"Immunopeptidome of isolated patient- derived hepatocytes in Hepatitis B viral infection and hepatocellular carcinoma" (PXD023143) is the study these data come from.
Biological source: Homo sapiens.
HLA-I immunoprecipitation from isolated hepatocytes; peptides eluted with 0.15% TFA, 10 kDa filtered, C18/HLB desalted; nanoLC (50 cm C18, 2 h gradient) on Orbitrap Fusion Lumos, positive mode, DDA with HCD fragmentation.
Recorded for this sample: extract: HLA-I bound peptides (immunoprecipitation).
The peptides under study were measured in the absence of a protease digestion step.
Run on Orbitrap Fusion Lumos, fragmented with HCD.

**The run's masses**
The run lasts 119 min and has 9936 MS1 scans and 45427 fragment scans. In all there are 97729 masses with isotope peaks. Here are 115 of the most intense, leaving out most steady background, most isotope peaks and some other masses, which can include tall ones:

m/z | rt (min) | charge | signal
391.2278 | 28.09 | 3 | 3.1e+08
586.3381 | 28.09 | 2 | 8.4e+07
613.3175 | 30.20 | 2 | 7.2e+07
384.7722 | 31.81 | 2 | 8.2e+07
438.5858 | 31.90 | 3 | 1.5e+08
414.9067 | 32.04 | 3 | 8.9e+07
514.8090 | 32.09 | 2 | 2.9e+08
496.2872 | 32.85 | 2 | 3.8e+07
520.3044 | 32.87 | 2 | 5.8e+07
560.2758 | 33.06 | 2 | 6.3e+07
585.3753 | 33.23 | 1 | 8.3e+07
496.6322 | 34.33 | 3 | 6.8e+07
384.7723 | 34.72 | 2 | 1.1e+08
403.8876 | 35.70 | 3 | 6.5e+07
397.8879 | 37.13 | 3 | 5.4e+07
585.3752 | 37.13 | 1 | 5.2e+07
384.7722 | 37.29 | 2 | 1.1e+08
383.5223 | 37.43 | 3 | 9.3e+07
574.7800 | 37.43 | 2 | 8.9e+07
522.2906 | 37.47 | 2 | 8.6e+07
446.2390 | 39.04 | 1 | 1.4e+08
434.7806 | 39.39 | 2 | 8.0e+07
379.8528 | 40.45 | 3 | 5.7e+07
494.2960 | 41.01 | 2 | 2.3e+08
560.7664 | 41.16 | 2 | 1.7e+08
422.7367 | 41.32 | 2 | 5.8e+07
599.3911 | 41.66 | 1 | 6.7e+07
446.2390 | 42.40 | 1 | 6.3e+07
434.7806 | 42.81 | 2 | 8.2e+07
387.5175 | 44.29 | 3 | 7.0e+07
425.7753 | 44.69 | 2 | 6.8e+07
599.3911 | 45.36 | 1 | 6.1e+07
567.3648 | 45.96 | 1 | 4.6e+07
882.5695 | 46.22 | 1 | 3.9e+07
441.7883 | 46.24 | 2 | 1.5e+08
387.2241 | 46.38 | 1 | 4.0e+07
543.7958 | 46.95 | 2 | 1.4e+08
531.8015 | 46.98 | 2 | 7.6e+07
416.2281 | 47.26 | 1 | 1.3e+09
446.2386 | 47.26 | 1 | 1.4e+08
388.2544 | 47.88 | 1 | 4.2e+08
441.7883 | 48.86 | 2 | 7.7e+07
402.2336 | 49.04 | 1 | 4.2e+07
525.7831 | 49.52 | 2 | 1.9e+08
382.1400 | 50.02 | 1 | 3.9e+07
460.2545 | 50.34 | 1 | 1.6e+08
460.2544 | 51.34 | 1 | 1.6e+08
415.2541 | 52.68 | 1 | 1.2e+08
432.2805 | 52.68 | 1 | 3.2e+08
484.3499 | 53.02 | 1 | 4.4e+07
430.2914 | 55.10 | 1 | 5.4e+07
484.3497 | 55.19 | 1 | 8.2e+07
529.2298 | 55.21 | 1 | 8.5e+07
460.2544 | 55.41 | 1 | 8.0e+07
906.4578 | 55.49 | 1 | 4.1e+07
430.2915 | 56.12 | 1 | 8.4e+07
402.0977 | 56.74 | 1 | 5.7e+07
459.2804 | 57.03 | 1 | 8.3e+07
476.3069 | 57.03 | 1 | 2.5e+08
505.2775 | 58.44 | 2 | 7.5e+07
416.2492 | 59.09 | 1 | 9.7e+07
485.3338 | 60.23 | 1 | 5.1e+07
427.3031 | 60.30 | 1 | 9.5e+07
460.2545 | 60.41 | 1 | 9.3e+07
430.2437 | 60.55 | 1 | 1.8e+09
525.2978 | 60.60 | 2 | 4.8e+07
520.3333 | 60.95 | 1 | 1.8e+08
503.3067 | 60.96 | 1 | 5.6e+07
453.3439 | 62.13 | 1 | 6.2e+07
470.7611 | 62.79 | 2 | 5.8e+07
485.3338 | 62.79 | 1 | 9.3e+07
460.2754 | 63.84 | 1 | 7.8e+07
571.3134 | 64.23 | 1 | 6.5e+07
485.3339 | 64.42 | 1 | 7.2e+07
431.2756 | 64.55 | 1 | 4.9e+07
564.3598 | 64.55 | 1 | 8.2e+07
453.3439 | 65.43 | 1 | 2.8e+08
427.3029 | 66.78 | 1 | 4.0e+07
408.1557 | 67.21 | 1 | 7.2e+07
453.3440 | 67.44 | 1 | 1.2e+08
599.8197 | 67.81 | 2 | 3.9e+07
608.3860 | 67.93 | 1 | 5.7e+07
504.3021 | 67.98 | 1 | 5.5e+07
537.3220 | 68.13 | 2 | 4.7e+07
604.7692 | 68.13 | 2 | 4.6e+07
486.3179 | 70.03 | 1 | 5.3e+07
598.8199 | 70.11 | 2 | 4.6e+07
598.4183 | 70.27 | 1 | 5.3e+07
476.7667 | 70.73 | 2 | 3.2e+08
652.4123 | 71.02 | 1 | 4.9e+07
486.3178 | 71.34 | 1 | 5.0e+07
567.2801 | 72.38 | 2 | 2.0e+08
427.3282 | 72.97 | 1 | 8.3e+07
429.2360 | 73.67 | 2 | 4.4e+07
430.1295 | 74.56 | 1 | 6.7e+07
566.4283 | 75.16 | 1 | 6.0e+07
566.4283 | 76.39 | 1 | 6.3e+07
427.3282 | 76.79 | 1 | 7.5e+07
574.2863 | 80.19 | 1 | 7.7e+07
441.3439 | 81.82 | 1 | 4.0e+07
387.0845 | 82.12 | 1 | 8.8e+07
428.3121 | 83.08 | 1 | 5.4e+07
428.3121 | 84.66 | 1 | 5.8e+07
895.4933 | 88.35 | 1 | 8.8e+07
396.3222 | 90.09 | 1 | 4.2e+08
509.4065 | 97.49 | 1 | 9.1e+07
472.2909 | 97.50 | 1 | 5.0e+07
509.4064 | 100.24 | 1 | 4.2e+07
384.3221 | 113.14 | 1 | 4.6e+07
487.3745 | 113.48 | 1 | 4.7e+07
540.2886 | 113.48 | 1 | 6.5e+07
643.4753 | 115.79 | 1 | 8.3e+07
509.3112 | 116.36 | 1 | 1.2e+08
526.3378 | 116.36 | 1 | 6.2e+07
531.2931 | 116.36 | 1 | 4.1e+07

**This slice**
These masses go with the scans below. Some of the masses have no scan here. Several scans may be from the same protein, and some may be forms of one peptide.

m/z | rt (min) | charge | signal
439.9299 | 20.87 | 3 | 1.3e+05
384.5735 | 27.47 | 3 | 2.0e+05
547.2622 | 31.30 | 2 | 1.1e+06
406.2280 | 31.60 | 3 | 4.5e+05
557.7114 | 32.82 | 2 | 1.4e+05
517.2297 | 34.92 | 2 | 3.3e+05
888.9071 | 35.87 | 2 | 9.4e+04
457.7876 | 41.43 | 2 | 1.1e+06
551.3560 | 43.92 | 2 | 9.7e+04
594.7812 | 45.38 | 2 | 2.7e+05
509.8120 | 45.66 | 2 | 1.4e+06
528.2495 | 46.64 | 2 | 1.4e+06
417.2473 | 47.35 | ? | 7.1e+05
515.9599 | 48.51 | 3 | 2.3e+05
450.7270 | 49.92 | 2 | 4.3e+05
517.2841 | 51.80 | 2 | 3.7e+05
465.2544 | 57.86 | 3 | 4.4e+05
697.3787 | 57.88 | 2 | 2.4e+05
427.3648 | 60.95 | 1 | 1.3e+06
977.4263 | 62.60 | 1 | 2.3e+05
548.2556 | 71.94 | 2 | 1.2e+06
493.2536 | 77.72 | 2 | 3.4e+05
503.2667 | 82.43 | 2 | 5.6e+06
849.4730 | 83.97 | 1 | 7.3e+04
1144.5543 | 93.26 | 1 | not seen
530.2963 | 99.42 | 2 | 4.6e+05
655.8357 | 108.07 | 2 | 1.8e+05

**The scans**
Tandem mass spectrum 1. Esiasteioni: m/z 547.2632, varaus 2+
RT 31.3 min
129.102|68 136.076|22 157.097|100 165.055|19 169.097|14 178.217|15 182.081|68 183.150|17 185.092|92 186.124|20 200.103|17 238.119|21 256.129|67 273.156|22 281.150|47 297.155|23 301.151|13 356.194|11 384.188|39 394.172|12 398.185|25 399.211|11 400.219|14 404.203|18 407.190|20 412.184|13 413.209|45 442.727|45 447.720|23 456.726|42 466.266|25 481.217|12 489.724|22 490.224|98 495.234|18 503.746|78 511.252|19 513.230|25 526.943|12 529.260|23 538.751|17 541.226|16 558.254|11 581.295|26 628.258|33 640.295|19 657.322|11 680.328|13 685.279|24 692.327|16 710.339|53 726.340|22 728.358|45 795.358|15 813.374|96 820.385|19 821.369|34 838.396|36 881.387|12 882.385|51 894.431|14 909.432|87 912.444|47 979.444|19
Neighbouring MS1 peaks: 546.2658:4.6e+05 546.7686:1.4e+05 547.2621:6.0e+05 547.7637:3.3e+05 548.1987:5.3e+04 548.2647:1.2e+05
What each peak is: immonium Y 136.076, a(2) 157.097, internal-PA 169.097, y(1) 182.081, b(2) 185.092, internal-GK 186.124, internal-AQ 200.103, b(3)-H2O 238.119, b(3) 256.129, y(2) 281.150, internal-PAQ 297.155, internal-DGK 301.151, a(4) 356.194, b(4) 384.188, b(8)-H2O++ 398.185, internal-DGKV 400.219, b(8)++ 407.190, b(9)-H2O++ 447.720, b(9)++ 456.726, y(4) 466.266, y(9)-NH3++ 495.234, y(9)++ 503.746, b(5) 513.230, precursor-NH3++ 538.751, internal-PAQED 541.226, y(5) 581.295, b(6) 628.258, b(7) 685.279, y(6)-H2O 692.327, y(6) 710.339, b(8)-H2O 795.358, b(8) 813.374, y(7)-H2O 820.385, y(7)-NH3 821.369, y(7) 838.396, b(9)-H2O 894.431, y(8) 909.432, b(9) 912.444
Potential peptides:
1) SPAQEDGKVY (99%)

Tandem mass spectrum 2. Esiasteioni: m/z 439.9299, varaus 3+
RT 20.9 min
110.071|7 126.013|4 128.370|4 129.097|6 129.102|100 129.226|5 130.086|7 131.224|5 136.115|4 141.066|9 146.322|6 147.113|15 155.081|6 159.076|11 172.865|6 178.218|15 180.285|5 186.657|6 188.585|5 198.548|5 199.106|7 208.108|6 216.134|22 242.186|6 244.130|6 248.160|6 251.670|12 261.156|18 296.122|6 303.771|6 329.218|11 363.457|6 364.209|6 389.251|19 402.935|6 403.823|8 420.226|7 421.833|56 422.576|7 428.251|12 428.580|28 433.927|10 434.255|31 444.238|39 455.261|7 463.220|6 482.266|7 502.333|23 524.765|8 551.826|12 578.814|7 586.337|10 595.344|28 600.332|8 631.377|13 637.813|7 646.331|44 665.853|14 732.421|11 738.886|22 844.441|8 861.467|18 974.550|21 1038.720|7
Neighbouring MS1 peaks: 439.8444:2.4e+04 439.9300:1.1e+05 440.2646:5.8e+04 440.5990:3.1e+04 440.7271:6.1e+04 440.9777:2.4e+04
What each peak is: y(1)-H2O 129.102, y(1)-NH3 130.086, y(1) 147.113, b(2)-NH3 199.106, b(2) 216.134, y(2)-NH3 244.130, y(4)++ 251.670, y(2) 261.156, internal-SKI 329.218, y(3) 389.251, precursor-H2O+++ 433.927, precursor-NH3+++ 434.255, y(4) 502.333, y(9)++ 551.826, b(10)++ 586.337, y(10)++ 595.344, y(5) 631.377, y(6) 732.421, y(7)-NH3 844.441, y(7) 861.467, y(8) 974.550
Potential peptides:
1) KSKIETEIKNK (99%)

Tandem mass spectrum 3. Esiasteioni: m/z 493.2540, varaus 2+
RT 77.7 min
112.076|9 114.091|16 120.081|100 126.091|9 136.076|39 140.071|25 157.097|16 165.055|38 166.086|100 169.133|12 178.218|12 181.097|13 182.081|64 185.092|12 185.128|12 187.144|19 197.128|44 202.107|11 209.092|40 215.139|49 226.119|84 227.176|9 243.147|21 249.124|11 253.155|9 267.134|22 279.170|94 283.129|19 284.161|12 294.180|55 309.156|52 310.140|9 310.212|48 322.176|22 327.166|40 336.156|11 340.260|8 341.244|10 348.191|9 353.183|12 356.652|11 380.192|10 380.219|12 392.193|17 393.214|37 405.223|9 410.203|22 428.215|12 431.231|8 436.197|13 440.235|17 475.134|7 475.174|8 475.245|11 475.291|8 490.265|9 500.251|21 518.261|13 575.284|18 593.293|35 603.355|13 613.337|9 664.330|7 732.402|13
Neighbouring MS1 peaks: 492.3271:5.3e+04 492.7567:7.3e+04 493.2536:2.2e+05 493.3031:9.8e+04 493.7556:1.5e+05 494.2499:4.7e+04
What each peak is: immonium F 120.081, y(1) 166.086, a(2) 181.097, b(2) 209.092, y(2)-H2O 249.124, y(2) 267.134, a(3) 294.180, internal-PQT-H2O 309.156, b(3) 322.176, internal-PQT 327.166, b(4) 393.214, internal-PQTT 428.215, b(5) 490.265, y(5)-H2O 575.284, y(5) 593.293, y(6) 664.330
Potential peptides:
1) [-17.0265]-QPIAPQTTF (99%)

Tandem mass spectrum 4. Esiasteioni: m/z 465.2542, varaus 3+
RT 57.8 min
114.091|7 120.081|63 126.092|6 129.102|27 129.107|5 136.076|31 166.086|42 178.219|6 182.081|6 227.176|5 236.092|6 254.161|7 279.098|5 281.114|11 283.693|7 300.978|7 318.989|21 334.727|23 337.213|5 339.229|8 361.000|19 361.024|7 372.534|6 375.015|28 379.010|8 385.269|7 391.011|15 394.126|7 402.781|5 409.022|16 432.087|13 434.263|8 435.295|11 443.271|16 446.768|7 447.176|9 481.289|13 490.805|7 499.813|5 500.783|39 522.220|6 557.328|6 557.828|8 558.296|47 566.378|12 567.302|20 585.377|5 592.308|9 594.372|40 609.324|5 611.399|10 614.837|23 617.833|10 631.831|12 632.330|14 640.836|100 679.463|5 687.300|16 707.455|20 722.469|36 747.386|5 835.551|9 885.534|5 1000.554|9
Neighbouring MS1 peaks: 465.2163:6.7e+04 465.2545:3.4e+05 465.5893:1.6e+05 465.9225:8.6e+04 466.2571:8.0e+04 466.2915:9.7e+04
What each peak is: immonium F 120.081, immonium Y 136.076, y(1) 166.086, internal-PR 254.161, internal-YD 279.098, y(2) 281.114, internal-YDD 394.126, internal-PRQV 481.289, b(8)-H2O++ 490.805, b(8)++ 499.813, internal-KYDD 522.220, b(9)++ 557.328, b(9)++ 13C 557.828, a(5) 566.378, y(9)++ 592.308, b(5) 594.372, b(10)++ 614.837, y(10)-H2O++ 631.831, y(10)-NH3++ 632.330, y(10)++ 640.836, a(6) 679.463, y(5) 687.300, b(6) 707.455, internal-PRQVLK 722.469, b(7) 835.551
Potential peptides:
1) IPRQVLKYDDF (95%)

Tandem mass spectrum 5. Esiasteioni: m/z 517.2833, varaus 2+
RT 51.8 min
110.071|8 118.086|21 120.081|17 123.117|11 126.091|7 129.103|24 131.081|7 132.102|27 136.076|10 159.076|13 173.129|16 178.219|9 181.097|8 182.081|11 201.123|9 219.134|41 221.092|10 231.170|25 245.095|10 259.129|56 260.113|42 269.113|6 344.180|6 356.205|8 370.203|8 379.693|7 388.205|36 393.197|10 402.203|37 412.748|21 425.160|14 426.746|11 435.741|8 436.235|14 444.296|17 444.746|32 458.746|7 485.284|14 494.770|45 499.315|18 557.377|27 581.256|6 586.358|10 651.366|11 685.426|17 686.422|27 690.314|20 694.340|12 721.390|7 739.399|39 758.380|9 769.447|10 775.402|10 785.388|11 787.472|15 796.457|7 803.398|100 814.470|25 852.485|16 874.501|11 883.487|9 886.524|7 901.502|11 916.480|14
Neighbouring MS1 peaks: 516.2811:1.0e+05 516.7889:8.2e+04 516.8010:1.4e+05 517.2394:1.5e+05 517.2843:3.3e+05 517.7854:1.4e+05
What each peak is: y(1) 118.086, b(2)-CH4SO 181.097, y(2) 231.170, b(2) 245.095, internal-TEL 344.180, b(7)-H2O++ 393.197, b(7)++ 402.203, b(8)++ 458.746, precursor-CH4SO++ 485.284, b(6) 690.314, b(7)-CH4SO 739.399, a(7) 775.402, b(7)-H2O 785.388, b(7) 803.398, b(8)-CH4SO 852.485, y(8) 886.524, b(8) 916.480
Potential peptides:
1) M[+15.9949]PSKTELIV (80%)

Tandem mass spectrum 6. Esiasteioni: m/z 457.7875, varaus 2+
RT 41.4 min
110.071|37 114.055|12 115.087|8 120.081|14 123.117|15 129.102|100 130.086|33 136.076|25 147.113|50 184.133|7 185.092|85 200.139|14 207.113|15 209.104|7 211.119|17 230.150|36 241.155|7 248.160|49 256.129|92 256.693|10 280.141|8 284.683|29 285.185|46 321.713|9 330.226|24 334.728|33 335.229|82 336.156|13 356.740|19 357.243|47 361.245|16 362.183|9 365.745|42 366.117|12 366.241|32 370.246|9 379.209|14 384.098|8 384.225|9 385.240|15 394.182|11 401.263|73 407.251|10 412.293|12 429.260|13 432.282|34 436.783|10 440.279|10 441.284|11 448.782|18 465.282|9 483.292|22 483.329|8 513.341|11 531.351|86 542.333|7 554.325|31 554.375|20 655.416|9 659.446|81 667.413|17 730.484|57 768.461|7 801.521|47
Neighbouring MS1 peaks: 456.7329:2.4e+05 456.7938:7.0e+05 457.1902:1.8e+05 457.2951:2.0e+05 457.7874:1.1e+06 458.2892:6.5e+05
What each peak is: b(1) 114.055, y(1)-H2O 129.102, y(1)-NH3 130.086, y(1) 147.113, b(2) 185.092, internal-AK 200.139, y(2)-H2O 230.150, y(2) 248.160, b(3) 256.129, y(6)-NH3++ 321.713, y(6)++ 330.226, y(7)-H2O++ 356.740, y(3) 361.245, y(7)++ 365.745, internal-AAKV 370.246, b(4) 384.225, y(8)++ 401.263, internal-KVAL 412.293, y(4) 432.282, precursor-H2O++ 448.782, b(5)-H2O 465.282, b(5) 483.292, y(5)-H2O 513.341, y(5) 531.351, b(6) 554.325, y(6) 659.446, b(7) 667.413, y(7) 730.484, b(8) 768.461, y(8) 801.521
Potential peptides:
1) [+42.0106]-AAAKVALTK (99%)

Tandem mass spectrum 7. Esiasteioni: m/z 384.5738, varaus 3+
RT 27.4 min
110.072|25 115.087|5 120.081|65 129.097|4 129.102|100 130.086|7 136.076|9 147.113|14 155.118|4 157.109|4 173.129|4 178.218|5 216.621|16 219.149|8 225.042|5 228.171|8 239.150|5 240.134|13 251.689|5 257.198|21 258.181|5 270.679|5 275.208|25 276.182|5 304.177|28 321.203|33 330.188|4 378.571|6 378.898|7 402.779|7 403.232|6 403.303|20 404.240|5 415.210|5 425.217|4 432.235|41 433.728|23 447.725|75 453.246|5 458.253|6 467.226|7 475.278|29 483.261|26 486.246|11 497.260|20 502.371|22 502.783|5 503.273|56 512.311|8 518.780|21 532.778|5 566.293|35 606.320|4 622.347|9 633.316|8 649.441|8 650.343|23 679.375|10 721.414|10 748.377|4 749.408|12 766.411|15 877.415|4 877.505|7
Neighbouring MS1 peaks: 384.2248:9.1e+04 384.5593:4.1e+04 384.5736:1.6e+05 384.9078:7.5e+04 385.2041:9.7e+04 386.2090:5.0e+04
What each peak is: immonium F 120.081, y(1)-H2O 129.102, y(1)-NH3 130.086, y(1) 147.113, b(3)++ 216.621, y(4)++ 251.689, y(2)-H2O 257.198, y(2)-NH3 258.181, y(2) 275.208, a(2) 276.182, b(2) 304.177, precursor-H2O+++ 378.571, precursor-NH3+++ 378.898, y(3) 403.303, a(3) 404.240, b(3)-NH3 415.210, b(3) 432.235, a(4) 475.278, b(4)-NH3 486.246, y(4) 502.371, b(4) 503.273, a(5) 622.347, b(5)-NH3 633.316, y(5) 649.441, b(5) 650.343, a(6) 721.414, b(6) 749.408, b(7) 877.505
Potential peptides:
1) RFQAFVKKK (99%)

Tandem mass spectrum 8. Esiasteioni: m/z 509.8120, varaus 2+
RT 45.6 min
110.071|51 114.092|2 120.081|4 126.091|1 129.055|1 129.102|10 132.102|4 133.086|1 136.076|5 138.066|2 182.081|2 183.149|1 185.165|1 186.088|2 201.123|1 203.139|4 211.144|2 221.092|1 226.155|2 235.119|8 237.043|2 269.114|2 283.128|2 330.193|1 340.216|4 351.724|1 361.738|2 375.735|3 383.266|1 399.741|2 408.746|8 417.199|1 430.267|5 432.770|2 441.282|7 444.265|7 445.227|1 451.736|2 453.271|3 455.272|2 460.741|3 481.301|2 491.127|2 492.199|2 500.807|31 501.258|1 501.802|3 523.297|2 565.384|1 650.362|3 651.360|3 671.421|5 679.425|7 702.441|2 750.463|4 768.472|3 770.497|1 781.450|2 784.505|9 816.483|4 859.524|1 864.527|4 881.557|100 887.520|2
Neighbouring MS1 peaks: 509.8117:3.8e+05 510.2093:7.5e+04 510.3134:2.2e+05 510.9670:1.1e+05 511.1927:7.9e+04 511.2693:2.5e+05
What each peak is: immonium H 110.071, y(1)-H2O 114.092, y(1) 132.102, internal-PI-CO 183.149, internal-NA 186.088, y(2) 203.139, internal-PI 211.144, b(2) 235.119, b(3)-H2O 330.193, b(6)++ 351.724, b(7)-H2O++ 399.741, b(7)++ 408.746, y(8)-NH3++ 432.770, y(8)++ 441.282, b(8)++ 444.265, precursor-H2O++ 500.807, internal-PIRVV 565.384, y(6) 671.421, internal-PIRVVN 679.425, b(6) 702.441, y(7) 784.505, b(7) 816.483, a(8) 859.524, y(8)-NH3 864.527, y(8) 881.557, b(8) 887.520
Potential peptides:
1) HPIRVVNAL (99%)

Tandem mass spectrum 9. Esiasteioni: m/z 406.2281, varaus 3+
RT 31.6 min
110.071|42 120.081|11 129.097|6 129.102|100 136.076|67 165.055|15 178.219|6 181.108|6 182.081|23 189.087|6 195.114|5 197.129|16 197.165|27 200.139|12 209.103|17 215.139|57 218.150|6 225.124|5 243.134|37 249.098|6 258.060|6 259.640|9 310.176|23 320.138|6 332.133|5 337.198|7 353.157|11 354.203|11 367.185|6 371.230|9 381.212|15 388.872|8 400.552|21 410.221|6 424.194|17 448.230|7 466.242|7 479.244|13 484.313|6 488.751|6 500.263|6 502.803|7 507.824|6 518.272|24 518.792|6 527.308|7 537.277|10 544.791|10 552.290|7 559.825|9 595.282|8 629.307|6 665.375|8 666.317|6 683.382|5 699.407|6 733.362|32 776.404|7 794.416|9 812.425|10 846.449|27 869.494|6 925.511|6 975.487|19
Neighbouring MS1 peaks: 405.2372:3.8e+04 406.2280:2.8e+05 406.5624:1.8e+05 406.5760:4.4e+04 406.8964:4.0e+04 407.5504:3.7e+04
What each peak is: immonium H 110.071, immonium Y 136.076, internal-HA-CO 181.108, y(1) 182.081, internal-AK 200.139, internal-HA 209.103, internal-IE-CO 215.139, internal-IE-H2O 225.124, internal-IE 243.134, y(4)++ 259.640, y(2) 310.176, internal-HAK 337.198, internal-SQH 353.157, b(3)-NH3 354.203, y(6)++ 367.185, b(3) 371.230, y(3) 381.212, precursor-NH3+++ 400.552, b(7)-NH3++ 410.221, internal-SQHA 424.194, internal-ISQH 466.242, y(8)-H2O++ 479.244, b(4) 484.313, y(4)-H2O 500.263, y(4) 518.272, y(9)++ 544.791, y(5)-NH3 629.307, b(6) 699.407, y(6) 733.362, y(7) 846.449, y(8) 975.487
Potential peptides:
1) KIEISQHAKY (99%)

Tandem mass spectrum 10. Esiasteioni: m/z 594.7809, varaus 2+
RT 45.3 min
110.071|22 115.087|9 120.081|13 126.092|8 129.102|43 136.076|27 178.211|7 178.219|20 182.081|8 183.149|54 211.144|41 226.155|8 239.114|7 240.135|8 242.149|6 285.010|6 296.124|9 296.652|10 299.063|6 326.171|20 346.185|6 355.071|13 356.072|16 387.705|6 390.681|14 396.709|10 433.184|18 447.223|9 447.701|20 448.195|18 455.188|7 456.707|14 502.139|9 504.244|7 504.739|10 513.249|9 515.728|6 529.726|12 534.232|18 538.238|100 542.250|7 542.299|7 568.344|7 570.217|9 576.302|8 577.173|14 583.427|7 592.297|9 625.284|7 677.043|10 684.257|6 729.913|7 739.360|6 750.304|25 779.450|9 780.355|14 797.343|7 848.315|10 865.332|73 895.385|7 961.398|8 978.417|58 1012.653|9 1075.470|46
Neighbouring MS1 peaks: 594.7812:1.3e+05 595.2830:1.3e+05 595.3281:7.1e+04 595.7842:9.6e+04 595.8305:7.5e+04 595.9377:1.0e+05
What each peak is: immonium H 110.071, immonium Y 136.076, y(1) 182.081, a(2) 183.149, b(2) 211.144, internal-TH 239.114, y(2) 296.124, internal-PLD 326.171, y(3) 433.184, b(8)++ 447.223, internal-SETH 455.188, b(9)++ 504.244, y(9)-NH3++ 529.726, y(4) 534.232, y(9)++ 538.238, internal-PLDSE 542.250, y(6) 750.304, y(7) 865.332, y(8)-NH3 961.398, y(8) 978.417, y(9) 1075.470
Potential peptides:
1) IPLDSETHNY (99%)

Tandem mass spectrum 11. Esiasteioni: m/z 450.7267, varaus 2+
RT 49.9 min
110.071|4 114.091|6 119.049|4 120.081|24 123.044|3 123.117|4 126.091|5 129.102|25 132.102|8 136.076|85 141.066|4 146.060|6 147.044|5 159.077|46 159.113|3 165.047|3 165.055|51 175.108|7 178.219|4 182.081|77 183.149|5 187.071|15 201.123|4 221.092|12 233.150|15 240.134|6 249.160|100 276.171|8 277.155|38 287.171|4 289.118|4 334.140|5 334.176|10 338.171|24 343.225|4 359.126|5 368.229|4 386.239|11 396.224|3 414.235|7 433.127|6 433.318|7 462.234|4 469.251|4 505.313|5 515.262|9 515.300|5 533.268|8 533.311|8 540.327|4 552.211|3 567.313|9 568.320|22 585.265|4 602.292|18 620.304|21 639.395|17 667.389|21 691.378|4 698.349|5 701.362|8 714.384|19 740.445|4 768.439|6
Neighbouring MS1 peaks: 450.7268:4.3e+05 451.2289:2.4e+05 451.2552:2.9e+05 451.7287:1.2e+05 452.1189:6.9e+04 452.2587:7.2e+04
What each peak is: immonium F 120.081, immonium Y 136.076, a(2) 159.077, y(1) 182.081, b(2) 187.071, internal-KAS 287.171, b(3) 334.140, internal-KASV 386.239, b(4) 462.234, b(5)-H2O 515.262, b(5) 533.268, y(5) 567.313, b(6)-H2O 602.292, b(6) 620.304, b(7)-H2O 701.362, y(6) 714.384
Potential peptides:
1) DAFKASVY (95%)

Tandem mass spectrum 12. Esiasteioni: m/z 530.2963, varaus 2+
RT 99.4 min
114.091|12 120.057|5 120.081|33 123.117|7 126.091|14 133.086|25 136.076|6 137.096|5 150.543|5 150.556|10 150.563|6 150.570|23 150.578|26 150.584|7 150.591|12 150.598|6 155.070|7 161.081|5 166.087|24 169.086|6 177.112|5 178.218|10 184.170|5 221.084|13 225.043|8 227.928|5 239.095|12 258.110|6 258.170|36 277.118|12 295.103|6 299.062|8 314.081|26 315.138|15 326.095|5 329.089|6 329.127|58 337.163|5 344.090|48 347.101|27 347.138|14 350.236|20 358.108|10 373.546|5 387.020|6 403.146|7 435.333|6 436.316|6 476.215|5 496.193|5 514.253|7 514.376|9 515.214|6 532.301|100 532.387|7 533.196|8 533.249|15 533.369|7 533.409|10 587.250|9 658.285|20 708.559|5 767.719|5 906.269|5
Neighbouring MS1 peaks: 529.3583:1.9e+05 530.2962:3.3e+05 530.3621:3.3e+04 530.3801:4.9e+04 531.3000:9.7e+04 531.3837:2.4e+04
What each peak is: none made
Potential peptides: none found

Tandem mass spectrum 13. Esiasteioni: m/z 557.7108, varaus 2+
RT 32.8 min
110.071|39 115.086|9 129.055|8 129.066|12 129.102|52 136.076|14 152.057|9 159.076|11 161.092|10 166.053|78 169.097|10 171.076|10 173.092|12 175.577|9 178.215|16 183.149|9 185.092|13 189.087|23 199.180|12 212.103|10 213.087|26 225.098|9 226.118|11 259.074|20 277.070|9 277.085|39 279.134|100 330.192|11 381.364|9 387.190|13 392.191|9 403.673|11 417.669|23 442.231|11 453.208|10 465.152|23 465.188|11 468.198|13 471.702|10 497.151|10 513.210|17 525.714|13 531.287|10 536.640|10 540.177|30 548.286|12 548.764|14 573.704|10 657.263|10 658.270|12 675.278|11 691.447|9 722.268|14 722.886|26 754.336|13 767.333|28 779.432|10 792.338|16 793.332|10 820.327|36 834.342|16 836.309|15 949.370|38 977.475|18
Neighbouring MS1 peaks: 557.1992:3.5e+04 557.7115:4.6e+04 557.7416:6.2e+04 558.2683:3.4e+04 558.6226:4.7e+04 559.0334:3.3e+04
What each peak is: immonium H 110.071, immonium Y 136.076, y(1) 166.053, a(2) 185.092, b(2) 213.087, y(2)-H2O 277.085, b(4) 513.210, precursor-CH4SO++ 525.714, b(6) 657.263, y(6)-CH4SO 675.278, b(7) 820.327, b(8) 949.370
Potential peptides:
1) DPYHSGYEM[+15.9949] (99%)

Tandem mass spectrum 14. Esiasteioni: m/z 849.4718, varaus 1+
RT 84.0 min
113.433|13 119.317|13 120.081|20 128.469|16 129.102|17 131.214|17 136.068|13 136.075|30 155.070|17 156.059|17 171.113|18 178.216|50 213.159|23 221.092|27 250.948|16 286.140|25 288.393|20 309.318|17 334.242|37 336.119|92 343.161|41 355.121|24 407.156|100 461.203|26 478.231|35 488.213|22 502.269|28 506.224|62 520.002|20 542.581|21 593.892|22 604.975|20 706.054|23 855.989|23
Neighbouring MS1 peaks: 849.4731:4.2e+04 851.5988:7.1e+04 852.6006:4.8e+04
What each peak is: immonium Y 136.075, b(2) 221.092, internal-DAV 286.140, b(3) 336.119, b(4) 407.156, a(5) 478.231, b(5)-H2O 488.213, b(5) 506.224
Potential peptides:
1) GYDAVVLL (95%)

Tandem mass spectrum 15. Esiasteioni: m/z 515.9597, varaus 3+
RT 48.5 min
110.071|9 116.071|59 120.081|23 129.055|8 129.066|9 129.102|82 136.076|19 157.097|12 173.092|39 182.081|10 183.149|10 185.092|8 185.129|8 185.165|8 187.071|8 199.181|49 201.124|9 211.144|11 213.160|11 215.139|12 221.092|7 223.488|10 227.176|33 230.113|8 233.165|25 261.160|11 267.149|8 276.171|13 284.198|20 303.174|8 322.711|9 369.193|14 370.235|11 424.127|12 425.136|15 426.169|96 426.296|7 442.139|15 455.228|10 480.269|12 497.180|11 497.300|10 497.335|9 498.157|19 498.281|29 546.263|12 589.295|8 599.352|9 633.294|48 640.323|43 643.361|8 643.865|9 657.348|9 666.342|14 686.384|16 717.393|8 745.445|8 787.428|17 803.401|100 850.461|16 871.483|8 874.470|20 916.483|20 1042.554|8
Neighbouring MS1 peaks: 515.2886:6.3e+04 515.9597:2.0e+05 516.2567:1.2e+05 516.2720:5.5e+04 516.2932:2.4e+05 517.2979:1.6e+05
What each peak is: y(1) 116.071, immonium F 120.081, y(2) 173.092, y(3) 230.113, a(2) 233.165, b(2) 261.160, y(7) 599.352, y(14)++ 643.361, y(14)++ 13C 643.865, y(8) 686.384, y(9) 787.428, y(10) 874.470, y(12)-H2O 1042.554
Potential peptides:
1) LFKPSVSTSKAIGGGP (98%)

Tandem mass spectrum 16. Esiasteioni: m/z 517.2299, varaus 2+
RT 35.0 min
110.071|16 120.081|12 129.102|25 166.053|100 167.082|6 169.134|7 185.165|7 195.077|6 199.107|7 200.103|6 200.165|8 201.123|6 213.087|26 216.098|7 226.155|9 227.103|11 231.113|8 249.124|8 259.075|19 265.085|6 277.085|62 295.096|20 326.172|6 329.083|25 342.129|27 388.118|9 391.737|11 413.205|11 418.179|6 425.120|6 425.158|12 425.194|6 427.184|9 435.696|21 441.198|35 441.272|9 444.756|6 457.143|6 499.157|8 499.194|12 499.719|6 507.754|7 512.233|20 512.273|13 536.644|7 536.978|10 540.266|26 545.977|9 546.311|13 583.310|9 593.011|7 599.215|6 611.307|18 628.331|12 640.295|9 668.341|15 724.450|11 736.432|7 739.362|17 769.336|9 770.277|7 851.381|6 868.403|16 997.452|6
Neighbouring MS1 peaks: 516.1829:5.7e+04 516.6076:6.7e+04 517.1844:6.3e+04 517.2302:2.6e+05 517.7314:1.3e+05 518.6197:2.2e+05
What each peak is: y(1) 166.053, a(2) 169.134, y(2)-H2O 277.085, y(2) 295.096, b(3) 326.172, internal-PED 342.129, a(4) 413.205, b(4) 441.198, internal-PEDVA 512.233, a(5) 512.273, b(5) 540.266, a(6) 583.310, b(6) 611.307, internal-PEDVAQ 640.295, b(7) 739.362, b(8)-NH3 851.381, b(8) 868.403
Potential peptides:
1) VPEDVAQEM[+15.9949] (99%)

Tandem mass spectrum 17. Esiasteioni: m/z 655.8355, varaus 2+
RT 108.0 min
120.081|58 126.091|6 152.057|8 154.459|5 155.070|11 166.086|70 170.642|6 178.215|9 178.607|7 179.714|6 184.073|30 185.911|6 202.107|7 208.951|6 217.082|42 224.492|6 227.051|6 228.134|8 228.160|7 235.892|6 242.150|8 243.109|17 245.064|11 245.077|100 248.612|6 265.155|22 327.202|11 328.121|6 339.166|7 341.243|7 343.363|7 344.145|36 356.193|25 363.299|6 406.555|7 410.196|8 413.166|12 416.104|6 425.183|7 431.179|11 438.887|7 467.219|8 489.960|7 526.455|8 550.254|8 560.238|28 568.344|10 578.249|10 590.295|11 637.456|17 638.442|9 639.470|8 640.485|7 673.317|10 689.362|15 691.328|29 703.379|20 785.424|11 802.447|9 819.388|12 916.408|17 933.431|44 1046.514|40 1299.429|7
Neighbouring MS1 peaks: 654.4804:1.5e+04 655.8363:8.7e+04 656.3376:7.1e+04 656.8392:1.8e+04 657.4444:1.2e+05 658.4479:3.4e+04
What each peak is: immonium F 120.081, y(1) 166.086, a(2) 217.082, internal-NL 228.134, internal-IQ 242.150, internal-QN 243.109, b(2) 245.077, y(2) 265.155, internal-NLV 327.202, b(3) 344.145, internal-IQN 356.193, b(4)-H2O 413.166, b(4) 431.179, a(5) 550.254, b(5)-H2O 560.238, b(5) 578.249, b(6)-H2O 673.317, b(6) 691.328, b(7) 819.388, b(8)-NH3 916.408, b(8) 933.431, b(9) 1046.514
Potential peptides:
1) DEVSFIQNLVF (99%)

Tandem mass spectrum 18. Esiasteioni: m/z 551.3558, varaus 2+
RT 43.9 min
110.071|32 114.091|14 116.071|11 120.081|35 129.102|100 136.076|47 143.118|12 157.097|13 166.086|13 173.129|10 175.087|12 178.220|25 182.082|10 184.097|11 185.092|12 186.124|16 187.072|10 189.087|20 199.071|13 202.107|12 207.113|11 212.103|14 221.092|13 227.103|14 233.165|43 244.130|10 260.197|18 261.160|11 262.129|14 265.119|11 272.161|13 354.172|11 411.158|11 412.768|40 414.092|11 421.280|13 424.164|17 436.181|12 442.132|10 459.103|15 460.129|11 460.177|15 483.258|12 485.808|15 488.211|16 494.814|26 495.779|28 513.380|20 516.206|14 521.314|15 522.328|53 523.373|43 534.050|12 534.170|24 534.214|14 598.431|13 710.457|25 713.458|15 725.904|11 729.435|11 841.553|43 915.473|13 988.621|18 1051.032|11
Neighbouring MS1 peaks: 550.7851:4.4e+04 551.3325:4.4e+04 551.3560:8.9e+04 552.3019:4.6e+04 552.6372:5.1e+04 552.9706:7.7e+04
What each peak is: y(1)-H2O 114.091, immonium F 120.081, a(2) 233.165, b(4)-NH3++ 244.130, y(2) 260.197, b(2) 261.160, y(7)-NH3++ 412.768, y(7)++ 421.280, b(8)++ 485.808, y(8)++ 494.814, y(5) 598.431, y(6) 713.458, b(6) 729.435, y(7) 841.553, y(8) 988.621
Potential peptides:
1) IFKDKPIKL (99%)

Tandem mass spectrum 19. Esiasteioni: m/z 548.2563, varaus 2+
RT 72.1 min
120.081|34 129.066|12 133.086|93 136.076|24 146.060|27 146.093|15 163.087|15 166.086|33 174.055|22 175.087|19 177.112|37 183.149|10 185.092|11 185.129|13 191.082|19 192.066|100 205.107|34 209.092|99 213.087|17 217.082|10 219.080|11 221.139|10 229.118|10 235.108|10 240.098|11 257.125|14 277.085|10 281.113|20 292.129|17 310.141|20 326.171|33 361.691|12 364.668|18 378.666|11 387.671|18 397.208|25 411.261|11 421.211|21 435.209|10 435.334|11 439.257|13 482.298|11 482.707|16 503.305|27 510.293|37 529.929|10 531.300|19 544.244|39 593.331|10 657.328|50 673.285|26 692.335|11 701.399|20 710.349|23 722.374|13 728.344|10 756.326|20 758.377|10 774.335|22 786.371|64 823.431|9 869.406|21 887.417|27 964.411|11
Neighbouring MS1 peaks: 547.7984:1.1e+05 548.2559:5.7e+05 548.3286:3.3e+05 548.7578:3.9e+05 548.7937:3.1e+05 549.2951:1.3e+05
What each peak is: none made
Potential peptides: no confident match

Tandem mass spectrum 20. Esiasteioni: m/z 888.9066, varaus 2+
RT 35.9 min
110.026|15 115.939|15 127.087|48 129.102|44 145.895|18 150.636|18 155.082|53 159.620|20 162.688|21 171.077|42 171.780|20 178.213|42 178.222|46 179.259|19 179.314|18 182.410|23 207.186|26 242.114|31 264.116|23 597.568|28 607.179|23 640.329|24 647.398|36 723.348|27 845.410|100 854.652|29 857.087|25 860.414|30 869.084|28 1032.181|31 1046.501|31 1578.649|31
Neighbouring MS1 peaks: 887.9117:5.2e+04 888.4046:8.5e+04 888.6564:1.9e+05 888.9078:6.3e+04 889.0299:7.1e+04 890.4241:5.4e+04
What each peak is: none made
Potential peptides: unassigned

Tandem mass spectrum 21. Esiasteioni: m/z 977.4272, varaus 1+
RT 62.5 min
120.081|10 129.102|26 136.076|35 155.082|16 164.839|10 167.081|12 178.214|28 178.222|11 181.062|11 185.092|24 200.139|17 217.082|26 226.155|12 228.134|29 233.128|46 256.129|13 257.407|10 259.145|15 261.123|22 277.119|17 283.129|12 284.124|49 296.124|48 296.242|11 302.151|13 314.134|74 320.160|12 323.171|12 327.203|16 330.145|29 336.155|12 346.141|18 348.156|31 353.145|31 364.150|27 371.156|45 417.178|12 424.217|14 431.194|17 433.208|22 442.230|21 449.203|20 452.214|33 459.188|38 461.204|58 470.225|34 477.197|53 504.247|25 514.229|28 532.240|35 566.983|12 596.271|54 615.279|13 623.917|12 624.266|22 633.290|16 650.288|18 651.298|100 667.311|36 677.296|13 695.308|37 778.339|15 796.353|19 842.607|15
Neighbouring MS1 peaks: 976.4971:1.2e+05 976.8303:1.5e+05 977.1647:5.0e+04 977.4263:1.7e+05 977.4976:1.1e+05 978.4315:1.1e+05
What each peak is: immonium F 120.081, immonium Y 136.076, a(2) 233.128, b(2) 261.123, y(2) 283.129, internal-PSE-H2O 296.124, internal-PSE 314.134, a(3) 320.160, y(3)-H2O 336.155, internal-SEF-H2O 346.141, b(3) 348.156, internal-SEF 364.150, a(4) 449.203, b(4)-H2O 459.188, internal-PSEF 461.204, b(4) 477.197, internal-PSEFA 532.240, a(5) 596.271, b(5) 624.266, internal-PSEFAT 633.290, a(6) 667.311, b(6)-H2O 677.296, b(6) 695.308, b(7)-H2O 778.339, b(7) 796.353
Potential peptides:
1) YPSEFATY (99%)

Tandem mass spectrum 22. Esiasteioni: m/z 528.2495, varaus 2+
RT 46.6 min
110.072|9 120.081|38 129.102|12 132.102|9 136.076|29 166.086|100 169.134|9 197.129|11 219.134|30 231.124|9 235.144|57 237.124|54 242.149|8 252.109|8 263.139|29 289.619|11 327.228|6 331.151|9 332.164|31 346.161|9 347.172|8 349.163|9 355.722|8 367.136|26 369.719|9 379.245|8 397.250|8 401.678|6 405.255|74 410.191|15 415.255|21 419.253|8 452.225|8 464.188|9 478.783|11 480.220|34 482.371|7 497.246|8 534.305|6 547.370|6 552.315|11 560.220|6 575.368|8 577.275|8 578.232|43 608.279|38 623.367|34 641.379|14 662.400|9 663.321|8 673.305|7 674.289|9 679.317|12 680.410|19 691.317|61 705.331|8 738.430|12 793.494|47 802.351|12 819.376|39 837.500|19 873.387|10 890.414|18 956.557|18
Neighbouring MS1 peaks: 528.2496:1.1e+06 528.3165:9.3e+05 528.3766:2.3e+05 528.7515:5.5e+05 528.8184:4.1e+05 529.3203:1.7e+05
What each peak is: immonium H 110.072, immonium F 120.081, y(1) 166.086, y(2) 237.124, b(5)++ 289.619, b(3)-H2O 331.151, b(6)++ 346.161, y(3)-H2O 347.172, b(3) 349.163, internal-HND 367.136, b(7)-NH3++ 401.678, b(7)++ 410.191, internal-PHND 464.188, internal-HNDI 480.220, b(5)-H2O 560.220, internal-PHNDI 577.275, b(5) 578.232, a(6) 663.321, b(6)-H2O 673.305, b(6)-NH3 674.289, b(6) 691.317, internal-PHNDIQ 705.331, b(7)-NH3 802.351, b(7) 819.376, b(8)-NH3 873.387, b(8) 890.414
Potential peptides:
1) NPHNDIQAF (99%)
Likely also present: VYIKHPVSL (2+), giving y(1) 132.102, y(2) 219.134, b(2) 263.139, y(4) 415.255, y(5) 552.315, b(5) 641.379, y(6) 680.410, b(6) 738.430, y(7) 793.494, b(7) 837.500, y(8) 956.557

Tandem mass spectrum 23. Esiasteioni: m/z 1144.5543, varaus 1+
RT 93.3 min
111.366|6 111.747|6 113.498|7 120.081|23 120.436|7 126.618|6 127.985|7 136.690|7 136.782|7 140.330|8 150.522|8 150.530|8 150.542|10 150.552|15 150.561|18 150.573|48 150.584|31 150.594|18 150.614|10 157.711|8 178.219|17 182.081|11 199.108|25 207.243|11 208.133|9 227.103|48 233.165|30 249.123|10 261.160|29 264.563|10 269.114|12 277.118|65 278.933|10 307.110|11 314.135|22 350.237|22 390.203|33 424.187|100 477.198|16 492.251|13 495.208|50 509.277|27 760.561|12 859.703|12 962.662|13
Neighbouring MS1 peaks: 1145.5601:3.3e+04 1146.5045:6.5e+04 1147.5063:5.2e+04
What each peak is: immonium F 120.081, y(1) 182.081, a(2) 249.123, y(2) 269.114, b(2) 277.118, internal-PES 314.135, internal-EFI 390.203, b(3) 424.187, y(4)-H2O 477.198, y(4) 495.208
Potential peptides:
1) FEFIIPESY (98%)

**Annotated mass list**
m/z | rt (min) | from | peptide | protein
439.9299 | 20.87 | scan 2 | KSKIETEIKNK | CACYBP
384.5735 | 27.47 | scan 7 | RFQAFVKKK | AKAP13
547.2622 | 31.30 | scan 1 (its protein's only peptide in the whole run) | SPAQEDGKVY | HCST (rests on one peptide)
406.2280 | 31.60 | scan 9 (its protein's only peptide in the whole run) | KIEISQHAKY | RPL37A (rests on one peptide)
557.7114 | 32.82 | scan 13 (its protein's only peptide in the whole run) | DPYHSGYEM[+15.9949] | SRRT (rests on one peptide)
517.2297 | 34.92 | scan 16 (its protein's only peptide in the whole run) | VPEDVAQEM[+15.9949] | WNK1 (rests on one peptide)
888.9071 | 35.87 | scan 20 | no label | -
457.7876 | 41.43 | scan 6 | [+42.0106]-AAAKVALTK | SLC25A13
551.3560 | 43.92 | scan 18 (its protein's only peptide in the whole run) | IFKDKPIKL | SH3KBP1 (rests on one peptide)
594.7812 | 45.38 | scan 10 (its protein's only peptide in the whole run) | IPLDSETHNY | KBTBD7 (rests on one peptide)
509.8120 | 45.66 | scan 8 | HPIRVVNAL | ARMH3
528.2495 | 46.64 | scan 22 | NPHNDIQAF | CHD4 (or a close relative)
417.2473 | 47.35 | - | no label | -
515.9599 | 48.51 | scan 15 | LFKPSVSTSKAIGGGP | SLC25A13
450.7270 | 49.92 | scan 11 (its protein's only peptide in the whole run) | DAFKASVY | SMC6 (rests on one peptide)
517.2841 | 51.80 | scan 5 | M[+15.9949]PSKTELIV (uncertain) | CHD4, if the peptide is right
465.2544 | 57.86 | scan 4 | IPRQVLKYDDF | ARHGAP1
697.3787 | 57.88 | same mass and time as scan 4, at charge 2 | IPRQVLKYDDF | ARHGAP1
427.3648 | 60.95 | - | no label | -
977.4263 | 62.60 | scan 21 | YPSEFATY | CSNK1D
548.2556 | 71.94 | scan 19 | no label | -
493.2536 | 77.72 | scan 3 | [-17.0265]-QPIAPQTTF | CCAR1
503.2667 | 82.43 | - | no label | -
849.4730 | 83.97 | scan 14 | GYDAVVLL | ARMH3
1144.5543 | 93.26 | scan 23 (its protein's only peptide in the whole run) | FEFIIPESY | ZBTB33 (rests on one peptide)
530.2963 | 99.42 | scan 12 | no label | -
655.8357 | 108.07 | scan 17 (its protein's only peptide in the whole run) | DEVSFIQNLVF | PHKB (rests on one peptide)

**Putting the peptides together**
- Scans 6 and 15: 2 peptides of Electrogenic aspartate/glutamate antiporter SLC25A13, mitochondrial (SLC25A13, Q9UJS0). These scans cover residues 2-10 and 660-675 of its 675 residues.
- Scans 8 and 14: 2 peptides of Armadillo-like helical domain-containing protein 3 (ARMH3, Q5T2E6). These scans cover residues 93-101 and 206-213 of its 689 residues.